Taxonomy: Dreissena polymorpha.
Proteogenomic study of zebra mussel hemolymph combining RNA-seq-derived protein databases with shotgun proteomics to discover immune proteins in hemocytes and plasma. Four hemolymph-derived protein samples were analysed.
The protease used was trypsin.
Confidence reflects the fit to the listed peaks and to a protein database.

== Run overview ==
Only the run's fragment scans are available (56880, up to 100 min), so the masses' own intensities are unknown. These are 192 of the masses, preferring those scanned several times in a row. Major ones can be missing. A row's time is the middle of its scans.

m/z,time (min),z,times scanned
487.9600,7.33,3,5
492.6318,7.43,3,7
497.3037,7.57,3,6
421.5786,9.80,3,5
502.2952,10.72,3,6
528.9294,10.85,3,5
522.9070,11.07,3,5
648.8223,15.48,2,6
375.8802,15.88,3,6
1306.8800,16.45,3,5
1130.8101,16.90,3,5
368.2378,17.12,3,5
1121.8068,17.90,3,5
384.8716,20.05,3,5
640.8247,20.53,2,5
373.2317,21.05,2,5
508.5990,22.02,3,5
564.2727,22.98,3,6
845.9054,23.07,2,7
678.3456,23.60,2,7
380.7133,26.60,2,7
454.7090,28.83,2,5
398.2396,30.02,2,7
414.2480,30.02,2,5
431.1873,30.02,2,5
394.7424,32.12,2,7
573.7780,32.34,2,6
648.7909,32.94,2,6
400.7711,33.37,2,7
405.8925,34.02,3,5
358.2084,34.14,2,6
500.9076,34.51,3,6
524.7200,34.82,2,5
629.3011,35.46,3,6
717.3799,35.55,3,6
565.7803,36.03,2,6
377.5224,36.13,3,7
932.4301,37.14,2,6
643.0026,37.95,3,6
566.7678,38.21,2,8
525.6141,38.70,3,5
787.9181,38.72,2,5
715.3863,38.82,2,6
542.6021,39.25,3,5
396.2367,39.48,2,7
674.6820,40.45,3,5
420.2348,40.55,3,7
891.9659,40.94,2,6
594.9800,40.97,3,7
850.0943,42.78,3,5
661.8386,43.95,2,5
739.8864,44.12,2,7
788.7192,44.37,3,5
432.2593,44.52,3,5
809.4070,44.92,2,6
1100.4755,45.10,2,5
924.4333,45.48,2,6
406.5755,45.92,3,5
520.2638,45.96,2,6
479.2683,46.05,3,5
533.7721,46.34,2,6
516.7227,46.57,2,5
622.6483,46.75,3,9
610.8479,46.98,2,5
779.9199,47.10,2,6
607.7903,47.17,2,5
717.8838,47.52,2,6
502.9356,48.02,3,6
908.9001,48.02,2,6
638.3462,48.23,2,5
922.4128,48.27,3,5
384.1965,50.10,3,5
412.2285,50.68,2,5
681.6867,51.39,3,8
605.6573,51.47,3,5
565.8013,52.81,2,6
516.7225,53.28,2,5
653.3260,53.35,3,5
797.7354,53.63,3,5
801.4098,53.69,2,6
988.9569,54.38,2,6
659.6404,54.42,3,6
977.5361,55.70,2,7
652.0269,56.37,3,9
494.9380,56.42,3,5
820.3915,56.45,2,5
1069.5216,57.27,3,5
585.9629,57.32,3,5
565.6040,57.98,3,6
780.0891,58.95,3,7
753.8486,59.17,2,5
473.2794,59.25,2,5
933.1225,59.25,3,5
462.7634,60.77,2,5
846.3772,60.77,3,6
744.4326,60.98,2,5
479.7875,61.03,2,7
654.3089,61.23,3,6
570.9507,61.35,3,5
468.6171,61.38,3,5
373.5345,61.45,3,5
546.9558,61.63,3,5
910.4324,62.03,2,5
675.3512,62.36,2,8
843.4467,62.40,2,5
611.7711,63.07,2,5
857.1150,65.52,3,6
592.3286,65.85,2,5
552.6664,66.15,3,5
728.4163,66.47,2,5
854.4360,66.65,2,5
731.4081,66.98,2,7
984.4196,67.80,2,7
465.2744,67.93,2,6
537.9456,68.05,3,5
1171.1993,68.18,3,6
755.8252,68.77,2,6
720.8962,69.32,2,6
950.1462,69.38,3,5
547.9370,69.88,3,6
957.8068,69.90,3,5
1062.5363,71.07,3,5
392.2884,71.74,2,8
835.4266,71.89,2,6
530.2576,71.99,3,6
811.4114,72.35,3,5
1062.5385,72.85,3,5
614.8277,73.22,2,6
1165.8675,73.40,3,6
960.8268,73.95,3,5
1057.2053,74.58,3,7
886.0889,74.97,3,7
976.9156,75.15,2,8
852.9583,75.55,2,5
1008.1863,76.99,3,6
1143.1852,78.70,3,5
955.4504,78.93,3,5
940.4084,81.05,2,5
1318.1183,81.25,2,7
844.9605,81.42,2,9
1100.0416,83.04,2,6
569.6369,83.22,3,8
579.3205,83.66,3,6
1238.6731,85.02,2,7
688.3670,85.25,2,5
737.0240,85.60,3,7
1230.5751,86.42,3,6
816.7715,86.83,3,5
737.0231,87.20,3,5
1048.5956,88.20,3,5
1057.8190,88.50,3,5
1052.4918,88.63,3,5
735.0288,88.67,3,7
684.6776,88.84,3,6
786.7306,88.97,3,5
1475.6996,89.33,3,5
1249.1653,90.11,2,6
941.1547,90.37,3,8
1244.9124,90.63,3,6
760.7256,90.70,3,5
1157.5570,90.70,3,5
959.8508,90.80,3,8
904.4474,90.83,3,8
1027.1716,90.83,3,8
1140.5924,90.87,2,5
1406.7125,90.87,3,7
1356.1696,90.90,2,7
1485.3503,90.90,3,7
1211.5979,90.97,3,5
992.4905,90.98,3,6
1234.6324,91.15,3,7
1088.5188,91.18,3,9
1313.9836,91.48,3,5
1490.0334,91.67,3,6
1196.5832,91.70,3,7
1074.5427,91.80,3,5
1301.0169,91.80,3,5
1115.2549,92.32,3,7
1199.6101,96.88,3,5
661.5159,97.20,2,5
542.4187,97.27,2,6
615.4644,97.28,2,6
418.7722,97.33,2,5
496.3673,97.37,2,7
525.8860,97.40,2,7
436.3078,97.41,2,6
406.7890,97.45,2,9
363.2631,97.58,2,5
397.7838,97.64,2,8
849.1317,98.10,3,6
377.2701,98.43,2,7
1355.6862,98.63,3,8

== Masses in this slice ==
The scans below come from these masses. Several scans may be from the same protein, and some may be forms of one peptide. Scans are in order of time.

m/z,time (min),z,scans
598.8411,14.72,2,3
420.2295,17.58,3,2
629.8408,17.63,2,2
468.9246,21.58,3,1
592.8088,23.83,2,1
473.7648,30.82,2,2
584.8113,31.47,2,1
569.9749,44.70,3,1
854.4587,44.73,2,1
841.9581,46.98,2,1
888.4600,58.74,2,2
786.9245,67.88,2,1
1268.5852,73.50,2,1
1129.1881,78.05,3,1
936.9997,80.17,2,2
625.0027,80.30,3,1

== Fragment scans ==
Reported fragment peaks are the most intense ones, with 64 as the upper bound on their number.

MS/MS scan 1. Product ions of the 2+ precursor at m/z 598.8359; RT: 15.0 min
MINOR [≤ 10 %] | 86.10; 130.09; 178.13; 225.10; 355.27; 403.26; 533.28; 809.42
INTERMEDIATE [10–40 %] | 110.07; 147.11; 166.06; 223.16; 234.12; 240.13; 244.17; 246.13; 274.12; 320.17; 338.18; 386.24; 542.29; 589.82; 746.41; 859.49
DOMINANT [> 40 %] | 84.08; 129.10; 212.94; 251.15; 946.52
Candidate: LHSIVEDQKK
Estimated confidence: 99%
Source protein: Uncharacterized protein (DPMN_134783, A0A9D4JF71)
Peaks accounted for: 84.08 -> immonium K-NH3; 86.10 -> immonium L/I; 110.07 -> immonium H; 129.10 -> y1-H2O; 130.09 -> y1-NH3; 147.11 -> y1; 223.16 -> a2; 225.10 -> int(HS); 251.15 -> b2; 320.17 -> b3-H2O; 338.18 -> b3; 386.24 -> y3-NH3; 403.26 -> y3; 533.28 -> y9-H2O^2; 542.29 -> y9^2; 746.41 -> y6; 859.49 -> y7; 946.52 -> y8

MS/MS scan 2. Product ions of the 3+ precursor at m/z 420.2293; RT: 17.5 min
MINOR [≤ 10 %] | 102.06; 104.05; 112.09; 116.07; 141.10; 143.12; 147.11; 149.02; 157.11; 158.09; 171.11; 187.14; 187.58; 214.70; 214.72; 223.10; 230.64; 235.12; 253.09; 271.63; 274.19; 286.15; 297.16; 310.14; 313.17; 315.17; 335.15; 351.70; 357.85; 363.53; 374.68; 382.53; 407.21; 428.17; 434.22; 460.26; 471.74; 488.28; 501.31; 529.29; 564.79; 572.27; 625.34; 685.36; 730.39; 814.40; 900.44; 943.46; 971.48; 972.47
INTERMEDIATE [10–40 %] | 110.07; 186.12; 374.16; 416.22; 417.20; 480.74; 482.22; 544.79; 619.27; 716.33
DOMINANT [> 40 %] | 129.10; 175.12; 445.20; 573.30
Candidate: LGKEEIERER
Estimated confidence: 99%
Source protein: Mitochondrial-processing peptidase subunit beta (DPMN_120797, A0A9D4JT09)
Peaks accounted for: 102.06 -> immonium E; 112.09 -> immonium R-NH3; 141.10 -> b3-H2O^2; 143.12 -> a2; 157.11 -> y1-H2O; 158.09 -> y1-NH3; 171.11 -> b2; 175.12 -> y1; 230.64 -> y3^2; 286.15 -> y2-H2O; 297.16 -> int(GKE-H2O); 315.17 -> int(GKE); 351.70 -> y5^2; 363.53 -> y8^3; 382.53 -> y9^3; 407.21 -> y6-H2O^2; 416.22 -> y6^2; 460.26 -> y3; 471.74 -> y7-H2O^2; 480.74 -> y7^2; 544.79 -> y8^2; 564.79 -> y9-NH3^2; 572.27 -> y4-NH3; 573.30 -> y9^2; 685.36 -> y5-NH3; 814.40 -> y6-NH3
Another precursor seems to contribute: RGC[Carbamidomethyl]APPHFC[Carbamidomethyl]R [z=3] - 335.15 -> y2; 374.16 -> b3; 445.20 -> b4; 482.22 -> y3; 619.27 -> y4; 716.33 -> y5

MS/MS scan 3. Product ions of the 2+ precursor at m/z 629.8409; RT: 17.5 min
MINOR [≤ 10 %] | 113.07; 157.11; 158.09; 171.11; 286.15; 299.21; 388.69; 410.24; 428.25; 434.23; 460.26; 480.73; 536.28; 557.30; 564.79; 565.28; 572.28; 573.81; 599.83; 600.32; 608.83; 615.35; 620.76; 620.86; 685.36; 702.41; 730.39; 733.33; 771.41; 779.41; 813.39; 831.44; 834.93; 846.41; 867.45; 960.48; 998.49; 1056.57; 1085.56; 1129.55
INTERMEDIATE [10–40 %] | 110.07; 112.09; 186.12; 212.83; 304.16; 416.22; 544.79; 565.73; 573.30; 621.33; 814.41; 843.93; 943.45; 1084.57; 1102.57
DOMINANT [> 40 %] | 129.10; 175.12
Same neutral mass as scan 2, at another charge and at about the same time. Recurring here: that scan's b2, y1, y3, y6^2, y7^2, y8^2 and y9^2.
Candidate: LGKEEIERER
Estimated confidence: 99%
Source protein: Mitochondrial-processing peptidase subunit beta (DPMN_120797, A0A9D4JT09)
Peaks accounted for: 112.09 -> immonium R-NH3; 157.11 -> y1-H2O; 158.09 -> y1-NH3; 171.11 -> b2; 175.12 -> y1; 186.12 -> int(GK); 286.15 -> y2-H2O; 299.21 -> b3; 304.16 -> y2; 410.24 -> b4-H2O; 416.22 -> y6^2; 428.25 -> b4; 460.26 -> y3; 480.73 -> y7^2; 536.28 -> y8-NH3^2; 544.79 -> y8^2; 557.30 -> b5; 564.79 -> y9-NH3^2; 572.28 -> y4-NH3; 573.30 -> y9^2; 621.33 -> parent-NH3^2; 685.36 -> y5-NH3; 814.41 -> y6-NH3; 831.44 -> y6; 943.45 -> y7-NH3; 960.48 -> y7; 1056.57 -> a9; 1084.57 -> b9

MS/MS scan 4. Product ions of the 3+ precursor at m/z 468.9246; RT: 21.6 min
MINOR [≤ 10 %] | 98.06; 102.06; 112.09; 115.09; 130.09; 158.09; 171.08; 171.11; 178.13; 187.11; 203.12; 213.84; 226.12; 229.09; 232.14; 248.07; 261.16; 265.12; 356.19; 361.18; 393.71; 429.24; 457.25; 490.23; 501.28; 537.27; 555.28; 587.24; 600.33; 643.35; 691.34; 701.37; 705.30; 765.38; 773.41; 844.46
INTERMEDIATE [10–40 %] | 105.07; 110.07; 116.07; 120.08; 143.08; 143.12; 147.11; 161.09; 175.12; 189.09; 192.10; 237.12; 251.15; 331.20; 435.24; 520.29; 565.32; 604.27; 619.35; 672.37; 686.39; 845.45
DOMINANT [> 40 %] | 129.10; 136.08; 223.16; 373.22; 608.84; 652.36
Candidate: TSSKRPEVFPTR
Estimated confidence: 99%
Source protein: Mitochondrial-processing peptidase subunit beta (DPMN_120797, A0A9D4JT09)
Peaks accounted for: 102.06 -> immonium E; 112.09 -> immonium R-NH3; 120.08 -> immonium F; 158.09 -> y1-NH3; 161.09 -> a2; 171.08 -> b2-H2O; 175.12 -> y1; 187.11 -> y3^2; 189.09 -> b2; 356.19 -> y3-NH3; 373.22 -> y3; 393.71 -> b7^2; 435.24 -> y11^3; 501.28 -> y8^2; 520.29 -> y4; 565.32 -> y9^2; 600.33 -> y10-NH3^2; 608.84 -> y10^2; 619.35 -> y5; 643.35 -> y11-H2O^2; 652.36 -> y11^2; 845.45 -> y7

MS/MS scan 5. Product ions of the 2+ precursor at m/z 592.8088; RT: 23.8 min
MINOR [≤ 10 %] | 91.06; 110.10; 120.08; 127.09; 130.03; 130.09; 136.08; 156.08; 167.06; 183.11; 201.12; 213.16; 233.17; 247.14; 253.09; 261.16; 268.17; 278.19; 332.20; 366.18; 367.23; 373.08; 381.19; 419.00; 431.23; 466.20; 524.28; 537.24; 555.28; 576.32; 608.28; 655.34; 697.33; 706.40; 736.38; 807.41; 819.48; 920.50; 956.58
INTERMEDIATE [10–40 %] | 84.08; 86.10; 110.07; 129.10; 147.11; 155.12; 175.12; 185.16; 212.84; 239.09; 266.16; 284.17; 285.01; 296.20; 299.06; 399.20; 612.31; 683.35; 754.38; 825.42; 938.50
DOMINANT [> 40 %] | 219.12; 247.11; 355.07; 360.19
Candidate: M[Oxidation]VLAAAGGVDHK
Estimated confidence: 99%
Source protein: Mitochondrial-processing peptidase subunit beta (DPMN_120797, A0A9D4JT09)
Peaks accounted for: 84.08 -> immonium K-NH3; 86.10 -> immonium L/I; 110.07 -> immonium H; 129.10 -> y1-H2O; 130.09 -> y1-NH3; 147.11 -> y1; 183.11 -> b2-CH4SO; 185.16 -> int(VL-CO); 213.16 -> int(VL); 219.12 -> a2; 247.11 -> b2; 253.09 -> int(DH); 266.16 -> y2-H2O; 284.17 -> y2; 296.20 -> b3-CH4SO; 360.19 -> b3; 367.23 -> b4-CH4SO; 381.19 -> y3-H2O; 399.20 -> y3; 431.23 -> b4; 612.31 -> y6; 683.35 -> y7; 754.38 -> y8; 807.41 -> y9-H2O; 825.42 -> y9; 920.50 -> y10-H2O; 938.50 -> y10

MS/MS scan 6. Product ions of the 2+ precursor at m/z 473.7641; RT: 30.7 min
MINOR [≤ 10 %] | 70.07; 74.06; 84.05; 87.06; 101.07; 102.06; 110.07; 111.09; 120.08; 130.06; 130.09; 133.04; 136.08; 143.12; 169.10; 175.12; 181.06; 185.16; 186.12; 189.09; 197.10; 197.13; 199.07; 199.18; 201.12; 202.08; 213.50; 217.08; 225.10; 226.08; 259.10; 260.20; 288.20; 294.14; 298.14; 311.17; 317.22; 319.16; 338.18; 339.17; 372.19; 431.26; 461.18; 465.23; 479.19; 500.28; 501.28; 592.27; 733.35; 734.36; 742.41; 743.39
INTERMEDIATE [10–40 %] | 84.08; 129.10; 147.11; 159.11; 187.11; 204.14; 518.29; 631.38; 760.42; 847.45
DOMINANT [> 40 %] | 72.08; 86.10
Candidate: VSELSNGLK
Estimated confidence: 99%
Source protein: Mitochondrial-processing peptidase subunit beta (DPMN_120797, A0A9D4JT09)
Peaks accounted for: 72.08 -> immonium V; 84.05 -> immonium E-H2O; 84.08 -> immonium K-NH3; 86.10 -> immonium L/I; 87.06 -> immonium N; 102.06 -> immonium E; 129.10 -> y1-H2O; 130.09 -> y1-NH3; 147.11 -> y1; 159.11 -> a2; 169.10 -> b2-H2O; 187.11 -> b2; 189.09 -> int(SE-CO); 199.07 -> int(SE-H2O); 201.12 -> int(LS); 202.08 -> int(SN); 217.08 -> int(SE); 259.10 -> int(SNG); 260.20 -> y2; 298.14 -> b3-H2O; 317.22 -> y3; 372.19 -> int(LSNG); 431.26 -> y4; 500.28 -> y5-H2O; 518.29 -> y5; 631.38 -> y6; 742.41 -> y7-H2O; 743.39 -> y7-NH3; 760.42 -> y7; 847.45 -> y8

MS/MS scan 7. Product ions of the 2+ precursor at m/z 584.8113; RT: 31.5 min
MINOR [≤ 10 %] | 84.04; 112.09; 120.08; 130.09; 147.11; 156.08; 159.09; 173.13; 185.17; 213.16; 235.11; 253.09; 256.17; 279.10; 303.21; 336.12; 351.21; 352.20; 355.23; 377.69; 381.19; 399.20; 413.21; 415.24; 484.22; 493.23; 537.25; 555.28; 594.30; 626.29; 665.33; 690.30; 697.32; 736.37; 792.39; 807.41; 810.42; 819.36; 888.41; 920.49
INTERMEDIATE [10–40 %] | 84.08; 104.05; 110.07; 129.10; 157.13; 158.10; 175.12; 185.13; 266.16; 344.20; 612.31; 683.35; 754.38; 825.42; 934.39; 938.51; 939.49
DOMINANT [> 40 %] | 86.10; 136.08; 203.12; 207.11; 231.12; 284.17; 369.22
Relative to scan 5, the neutral mass is about 16.00 Da lighter. Recurring here: scan 5's y1, y2, y3, y6, y7, y8, y9 and y10. Moved by the same mass: scan 5's b2 to 231.12, b3 to 344.20, b4 to 415.24.
Candidate: MVLAAAGGVDHK
Estimated confidence: 99%
Source protein: Mitochondrial-processing peptidase subunit beta (DPMN_120797, A0A9D4JT09)
Peaks accounted for: 84.08 -> immonium K-NH3; 86.10 -> immonium L/I; 104.05 -> immonium M; 110.07 -> immonium H; 129.10 -> y1-H2O; 130.09 -> y1-NH3; 147.11 -> y1; 157.13 -> int(LA-CO); 185.13 -> int(LA); 185.17 -> int(VL-CO); 203.12 -> a2; 213.16 -> int(VL); 231.12 -> b2; 253.09 -> int(DH); 256.17 -> int(LAA); 266.16 -> y2-H2O; 284.17 -> y2; 344.20 -> b3; 355.23 -> int(VLAA); 377.69 -> y8^2; 381.19 -> y3-H2O; 399.20 -> y3; 413.21 -> y9^2; 415.24 -> b4; 555.28 -> y5; 594.30 -> y6-H2O; 612.31 -> y6; 665.33 -> y7-H2O; 683.35 -> y7; 736.37 -> y8-H2O; 754.38 -> y8; 807.41 -> y9-H2O; 825.42 -> y9; 920.49 -> y10-H2O; 938.51 -> y10

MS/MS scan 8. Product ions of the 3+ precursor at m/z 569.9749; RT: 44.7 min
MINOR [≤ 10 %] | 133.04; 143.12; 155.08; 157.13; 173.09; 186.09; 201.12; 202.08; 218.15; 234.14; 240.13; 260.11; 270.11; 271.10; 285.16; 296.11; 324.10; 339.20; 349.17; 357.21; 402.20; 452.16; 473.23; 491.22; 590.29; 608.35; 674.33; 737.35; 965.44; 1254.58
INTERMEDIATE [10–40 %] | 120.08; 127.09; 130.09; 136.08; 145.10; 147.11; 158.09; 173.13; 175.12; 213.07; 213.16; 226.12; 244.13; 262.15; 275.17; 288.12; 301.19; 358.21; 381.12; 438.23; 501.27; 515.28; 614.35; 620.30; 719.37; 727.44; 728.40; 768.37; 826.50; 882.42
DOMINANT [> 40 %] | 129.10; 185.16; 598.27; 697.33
Candidate: IVIKDSAVNAVC[Carbamidomethyl]YGAK
Estimated confidence: 99%
Source protein: Uncharacterized protein (DPMN_134783, A0A9D4JF71)
Peaks accounted for: 129.10 -> y1-H2O; 130.09 -> y1-NH3; 133.04 -> immonium C(cam); 136.08 -> immonium Y; 147.11 -> y1; 158.09 -> int(NA-CO); 185.16 -> a2; 186.09 -> int(NA); 201.12 -> y2-NH3; 213.16 -> b2; 218.15 -> y2; 244.13 -> int(KD); 260.11 -> int(VC[Carbamidomethyl]); 275.17 -> y3; 285.16 -> int(AVN); 296.11 -> int(C[Carbamidomethyl]Y-CO); 324.10 -> int(C[Carbamidomethyl]Y); 349.17 -> y6^2; 357.21 -> int(IKD); 381.12 -> int(C[Carbamidomethyl]YG); 402.20 -> int(KDSA); 438.23 -> y4; 452.16 -> int(C[Carbamidomethyl]YGA); 598.27 -> y5; 697.33 -> y6; 727.44 -> b7; 768.37 -> y7; 826.50 -> b8; 882.42 -> y8; 1254.58 -> y12

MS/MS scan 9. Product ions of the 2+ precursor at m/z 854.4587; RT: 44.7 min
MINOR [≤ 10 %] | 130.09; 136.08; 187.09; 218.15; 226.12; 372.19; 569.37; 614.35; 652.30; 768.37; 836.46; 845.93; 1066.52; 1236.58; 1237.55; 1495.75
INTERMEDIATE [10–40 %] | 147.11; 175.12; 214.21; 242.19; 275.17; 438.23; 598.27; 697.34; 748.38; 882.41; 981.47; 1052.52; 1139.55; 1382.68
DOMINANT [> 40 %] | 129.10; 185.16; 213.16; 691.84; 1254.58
The same neutral mass as scan 8, at another charge and at about the same time. The peaks in common include that scan's y2, y3, y4, y5, y6, y7, y8 and y12.
Candidate: IVIKDSAVNAVC[Carbamidomethyl]YGAK
Estimated confidence: 99%
Source protein: Uncharacterized protein (DPMN_134783, A0A9D4JF71)
Peaks accounted for: 129.10 -> y1-H2O; 130.09 -> y1-NH3; 136.08 -> immonium Y; 147.11 -> y1; 185.16 -> a2; 213.16 -> b2; 218.15 -> y2; 242.19 -> int(IK); 275.17 -> y3; 372.19 -> int(SAVN); 438.23 -> y4; 569.37 -> b5; 598.27 -> y5; 691.84 -> y13^2; 697.34 -> y6; 748.38 -> y14^2; 768.37 -> y7; 845.93 -> parent-NH3^2; 882.41 -> y8; 981.47 -> y9; 1052.52 -> y10; 1139.55 -> y11; 1236.58 -> y12-H2O; 1237.55 -> y12-NH3; 1254.58 -> y12; 1382.68 -> y13; 1495.75 -> y14

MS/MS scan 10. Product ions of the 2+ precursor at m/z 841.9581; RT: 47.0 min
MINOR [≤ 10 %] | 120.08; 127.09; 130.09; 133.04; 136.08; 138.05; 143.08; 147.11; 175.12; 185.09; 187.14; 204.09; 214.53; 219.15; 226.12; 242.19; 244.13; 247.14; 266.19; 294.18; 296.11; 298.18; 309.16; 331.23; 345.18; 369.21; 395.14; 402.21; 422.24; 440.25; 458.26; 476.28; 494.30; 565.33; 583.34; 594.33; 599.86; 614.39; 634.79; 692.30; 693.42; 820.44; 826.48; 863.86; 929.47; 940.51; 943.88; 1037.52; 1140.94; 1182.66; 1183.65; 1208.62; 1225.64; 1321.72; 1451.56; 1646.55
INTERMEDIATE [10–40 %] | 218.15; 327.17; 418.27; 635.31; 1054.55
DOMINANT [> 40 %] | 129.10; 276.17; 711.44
Candidate: none found

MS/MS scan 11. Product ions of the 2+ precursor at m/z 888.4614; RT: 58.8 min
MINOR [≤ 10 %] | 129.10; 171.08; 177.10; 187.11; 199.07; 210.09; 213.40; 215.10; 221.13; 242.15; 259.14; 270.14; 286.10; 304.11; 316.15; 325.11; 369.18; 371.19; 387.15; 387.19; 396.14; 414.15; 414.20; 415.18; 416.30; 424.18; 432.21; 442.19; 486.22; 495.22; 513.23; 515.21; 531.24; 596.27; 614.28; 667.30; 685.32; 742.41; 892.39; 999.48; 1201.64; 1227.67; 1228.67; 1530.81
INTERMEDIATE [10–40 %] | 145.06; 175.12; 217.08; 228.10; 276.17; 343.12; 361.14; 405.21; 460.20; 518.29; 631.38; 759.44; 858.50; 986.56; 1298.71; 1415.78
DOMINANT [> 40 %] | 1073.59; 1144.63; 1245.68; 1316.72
Candidate: GSTDVATASQVQLLETR
Estimated confidence: 99%
Source protein: Mitochondrial-processing peptidase subunit beta (DPMN_120797, A0A9D4JT09)
Peaks accounted for: 145.06 -> b2; 175.12 -> y1; 187.11 -> int(DV-CO); 199.07 -> int(TD-H2O); 215.10 -> int(DV); 217.08 -> int(TD); 228.10 -> b3-H2O; 242.15 -> int(QL); 259.14 -> y2-NH3; 276.17 -> y2; 286.10 -> int(STD-H2O); 304.11 -> int(STD); 316.15 -> int(TDV); 343.12 -> b4-H2O; 361.14 -> b4; 405.21 -> y3; 432.21 -> a5; 442.19 -> b5-H2O; 460.20 -> b5; 513.23 -> b6-H2O; 518.29 -> y4; 531.24 -> b6; 614.28 -> b7-H2O; 631.38 -> y5; 685.32 -> b8-H2O; 742.41 -> y6-NH3; 759.44 -> y6; 858.50 -> y7; 986.56 -> y8; 999.48 -> b11-H2O; 1073.59 -> y9; 1144.63 -> y10; 1227.67 -> y11-H2O; 1228.67 -> y11-H2O isotope; 1245.68 -> y11; 1298.71 -> y12-H2O; 1316.72 -> y12; 1415.78 -> y13; 1530.81 -> y14

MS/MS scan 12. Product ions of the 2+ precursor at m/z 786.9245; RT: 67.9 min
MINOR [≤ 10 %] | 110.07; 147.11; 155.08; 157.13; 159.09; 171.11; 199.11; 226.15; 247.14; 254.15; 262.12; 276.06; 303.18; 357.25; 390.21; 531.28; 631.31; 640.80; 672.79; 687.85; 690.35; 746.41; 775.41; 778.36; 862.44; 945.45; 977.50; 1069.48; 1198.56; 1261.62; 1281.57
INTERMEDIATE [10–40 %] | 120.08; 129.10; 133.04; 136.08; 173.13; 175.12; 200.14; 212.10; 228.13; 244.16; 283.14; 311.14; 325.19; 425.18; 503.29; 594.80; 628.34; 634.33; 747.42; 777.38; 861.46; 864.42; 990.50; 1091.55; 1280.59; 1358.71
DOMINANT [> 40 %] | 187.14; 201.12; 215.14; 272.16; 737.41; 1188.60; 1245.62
Candidate: TILGPTENIMSIQR
Estimated confidence: 99%
Source protein: Mitochondrial-processing peptidase subunit beta (DPMN_120797, A0A9D4JT09)
Peaks accounted for: 155.08 -> int(GP); 171.11 -> int(LG); 173.13 -> int(SI-CO); 175.12 -> y1; 187.14 -> a2; 199.11 -> int(PT); 200.14 -> int(NI-CO); 201.12 -> int(SI); 215.14 -> b2; 228.13 -> int(NI); 303.18 -> y2; 503.29 -> y4; 594.80 -> y10^2; 634.33 -> y5; 747.42 -> y6; 861.46 -> y7; 990.50 -> y8; 1091.55 -> y9; 1188.60 -> y10; 1245.62 -> y11; 1358.71 -> y12

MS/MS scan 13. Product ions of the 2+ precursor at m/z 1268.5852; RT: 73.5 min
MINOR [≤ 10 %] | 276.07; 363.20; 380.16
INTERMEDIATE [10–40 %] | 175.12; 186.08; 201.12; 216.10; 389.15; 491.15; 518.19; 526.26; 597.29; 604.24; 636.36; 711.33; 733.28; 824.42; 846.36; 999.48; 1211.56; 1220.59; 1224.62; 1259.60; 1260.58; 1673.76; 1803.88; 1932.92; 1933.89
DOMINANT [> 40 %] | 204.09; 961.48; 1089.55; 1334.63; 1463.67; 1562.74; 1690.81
Candidate: SQC[Carbamidomethyl]DIELQVENMGAHLNAYTSR
Estimated confidence: 99%
Source protein: Mitochondrial-processing peptidase subunit beta (DPMN_120797, A0A9D4JT09)
Peaks accounted for: 175.12 -> y1; 216.10 -> b2; 276.07 -> int(C[Carbamidomethyl]D); 363.20 -> y3; 389.15 -> int(C[Carbamidomethyl]DI); 491.15 -> b4; 518.19 -> int(C[Carbamidomethyl]DIE); 526.26 -> y4; 597.29 -> y5; 604.24 -> b5; 711.33 -> y6; 733.28 -> b6; 824.42 -> y7; 846.36 -> b7; 961.48 -> y8; 1089.55 -> y10; 1220.59 -> y11; 1334.63 -> y12; 1463.67 -> y13; 1562.74 -> y14; 1673.76 -> y15-NH3; 1690.81 -> y15; 1803.88 -> y16; 1932.92 -> y17

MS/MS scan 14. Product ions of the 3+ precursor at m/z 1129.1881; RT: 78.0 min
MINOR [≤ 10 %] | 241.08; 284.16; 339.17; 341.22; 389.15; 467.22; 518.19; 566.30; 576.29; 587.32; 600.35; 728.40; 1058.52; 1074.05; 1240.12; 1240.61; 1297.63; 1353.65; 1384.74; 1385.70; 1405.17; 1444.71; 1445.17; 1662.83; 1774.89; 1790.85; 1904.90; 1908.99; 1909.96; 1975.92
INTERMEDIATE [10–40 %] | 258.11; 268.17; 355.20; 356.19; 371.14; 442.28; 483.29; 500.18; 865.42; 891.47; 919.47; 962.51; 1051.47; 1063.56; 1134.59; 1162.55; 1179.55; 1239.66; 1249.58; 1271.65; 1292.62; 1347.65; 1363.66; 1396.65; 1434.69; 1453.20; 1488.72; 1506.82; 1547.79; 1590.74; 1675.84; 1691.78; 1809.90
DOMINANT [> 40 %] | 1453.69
Candidate: EMQEVDM[Oxidation]NQQEVVFDYLHATAYQGTPLGR
Estimated confidence: 98%
Source protein: Mitochondrial-processing peptidase subunit beta (DPMN_120797, A0A9D4JT09)
Peaks accounted for: 268.17 -> int(PLG); 356.19 -> y7-NH3^2; 371.14 -> b3-H2O; 389.15 -> b3; 442.28 -> y4; 500.18 -> b4-H2O; 518.19 -> b4; 600.35 -> y6; 728.40 -> y7; 891.47 -> y8; 962.51 -> y9; 1063.56 -> y10; 1134.59 -> y11; 1271.65 -> y12; 1384.74 -> y13; 1434.69 -> y25^2; 1547.79 -> y14; 1662.83 -> y15; 1809.90 -> y16

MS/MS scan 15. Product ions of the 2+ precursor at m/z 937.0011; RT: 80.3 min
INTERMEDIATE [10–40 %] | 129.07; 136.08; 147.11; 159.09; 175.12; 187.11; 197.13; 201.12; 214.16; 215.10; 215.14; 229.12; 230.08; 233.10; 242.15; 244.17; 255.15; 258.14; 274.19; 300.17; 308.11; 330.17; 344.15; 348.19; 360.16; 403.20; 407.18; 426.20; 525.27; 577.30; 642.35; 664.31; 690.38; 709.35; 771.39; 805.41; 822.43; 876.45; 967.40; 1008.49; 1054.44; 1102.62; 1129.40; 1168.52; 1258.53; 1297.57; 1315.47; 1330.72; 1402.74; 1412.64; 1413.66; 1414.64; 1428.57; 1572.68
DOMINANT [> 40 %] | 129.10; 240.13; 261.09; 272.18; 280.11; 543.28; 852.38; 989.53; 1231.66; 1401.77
Candidate: DVEKAVEILADITQNSK
Estimated confidence: 99%
Source protein: Mitochondrial-processing peptidase subunit beta (DPMN_120797, A0A9D4JT09)
Peaks accounted for: 129.10 -> y1-H2O; 147.11 -> y1; 187.11 -> a2; 215.10 -> b2; 330.17 -> int(DIT); 344.15 -> b3; 348.19 -> y3; 525.27 -> b5-H2O; 543.28 -> b5; 577.30 -> y5; 642.35 -> b6; 690.38 -> y6; 771.39 -> b7; 805.41 -> y7; 876.45 -> y8; 989.53 -> y9; 1102.62 -> y10; 1231.66 -> y11; 1330.72 -> y12; 1401.77 -> y13

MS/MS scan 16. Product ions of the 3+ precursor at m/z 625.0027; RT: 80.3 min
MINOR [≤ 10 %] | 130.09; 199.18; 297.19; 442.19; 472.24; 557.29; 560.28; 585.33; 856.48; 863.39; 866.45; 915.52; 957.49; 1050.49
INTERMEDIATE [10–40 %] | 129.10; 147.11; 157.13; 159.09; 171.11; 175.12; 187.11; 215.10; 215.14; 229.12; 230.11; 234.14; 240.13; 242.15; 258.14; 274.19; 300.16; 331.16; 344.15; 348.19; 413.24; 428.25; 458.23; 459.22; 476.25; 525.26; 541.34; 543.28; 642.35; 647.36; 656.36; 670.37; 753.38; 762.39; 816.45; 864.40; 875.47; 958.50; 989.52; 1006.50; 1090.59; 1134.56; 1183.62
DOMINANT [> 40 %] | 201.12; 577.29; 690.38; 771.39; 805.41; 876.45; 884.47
Same neutral mass as scan 15, at another charge and at about the same time. The peaks in common include scan 15's b7, y1, y3, y5, y6, y7, y8 and y9.
Candidate: DVEKAVEILADITQNSK
Estimated confidence: 99%
Source protein: Mitochondrial-processing peptidase subunit beta (DPMN_120797, A0A9D4JT09)
Peaks accounted for: 129.10 -> y1-H2O; 130.09 -> y1-NH3; 147.11 -> y1; 171.11 -> int(AV); 187.11 -> a2; 201.12 -> int(VE-CO); 215.10 -> b2; 215.14 -> int(IT); 229.12 -> int(VE); 230.11 -> y4-NH3^2; 234.14 -> y2; 240.13 -> int(EK-H2O); 258.14 -> int(EK); 300.16 -> int(AVE); 331.16 -> y3-NH3; 344.15 -> b3; 348.19 -> y3; 413.24 -> int(AVEI); 428.25 -> int(VEKA); 458.23 -> y4-H2O; 459.22 -> y4-NH3; 472.24 -> b4; 476.25 -> y4; 525.26 -> b5-H2O; 543.28 -> b5; 560.28 -> y5-NH3; 577.29 -> y5; 642.35 -> b6; 690.38 -> y6; 753.38 -> b7-H2O; 771.39 -> b7; 805.41 -> y7; 856.48 -> a8; 866.45 -> b8-H2O; 876.45 -> y8; 884.47 -> b8; 989.52 -> y9; 1183.62 -> b11

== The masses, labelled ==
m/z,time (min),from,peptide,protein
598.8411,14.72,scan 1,LHSIVEDQKK,Uncharacterized protein (A0A9D4JF71)
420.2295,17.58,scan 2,LGKEEIERER,Mitochondrial-processing peptidase subunit beta (A0A9D4JT09)
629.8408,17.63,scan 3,LGKEEIERER,Mitochondrial-processing peptidase subunit beta (A0A9D4JT09)
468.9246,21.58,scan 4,TSSKRPEVFPTR,Mitochondrial-processing peptidase subunit beta (A0A9D4JT09)
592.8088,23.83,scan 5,M[Oxidation]VLAAAGGVDHK,Mitochondrial-processing peptidase subunit beta (A0A9D4JT09)
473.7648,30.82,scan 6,VSELSNGLK,Mitochondrial-processing peptidase subunit beta (A0A9D4JT09)
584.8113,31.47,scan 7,MVLAAAGGVDHK,Mitochondrial-processing peptidase subunit beta (A0A9D4JT09)
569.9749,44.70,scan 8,IVIKDSAVNAVC[Carbamidomethyl]YGAK,Uncharacterized protein (A0A9D4JF71)
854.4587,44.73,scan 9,IVIKDSAVNAVC[Carbamidomethyl]YGAK,Uncharacterized protein (A0A9D4JF71)
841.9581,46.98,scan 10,unknown,-
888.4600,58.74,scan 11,GSTDVATASQVQLLETR,Mitochondrial-processing peptidase subunit beta (A0A9D4JT09)
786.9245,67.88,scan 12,TILGPTENIMSIQR,Mitochondrial-processing peptidase subunit beta (A0A9D4JT09)
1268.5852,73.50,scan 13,SQC[Carbamidomethyl]DIELQVENMGAHLNAYTSR,Mitochondrial-processing peptidase subunit beta (A0A9D4JT09)
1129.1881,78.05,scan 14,EMQEVDM[Oxidation]NQQEVVFDYLHATAYQGTPLGR,Mitochondrial-processing peptidase subunit beta (A0A9D4JT09)
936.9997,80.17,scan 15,DVEKAVEILADITQNSK,Mitochondrial-processing peptidase subunit beta (A0A9D4JT09)
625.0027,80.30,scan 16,DVEKAVEILADITQNSK,Mitochondrial-processing peptidase subunit beta (A0A9D4JT09)

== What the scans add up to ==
- Scans 1, 8 and 9: 2 peptides of Uncharacterized protein (DPMN_134783, A0A9D4JF71). These scans cover residues 142-151 and 282-297 of its 499 residues.
- Scans 2, 3, 4, 5, 6, 7, 11, 12, 13, 14, 15 and 16: 9 peptides of Mitochondrial-processing peptidase subunit beta (DPMN_120797, A0A9D4JT09). These scans cover residues 34-59, 106-127, 140-166, 172-214, 230-241 and 257-268 of its 352 residues.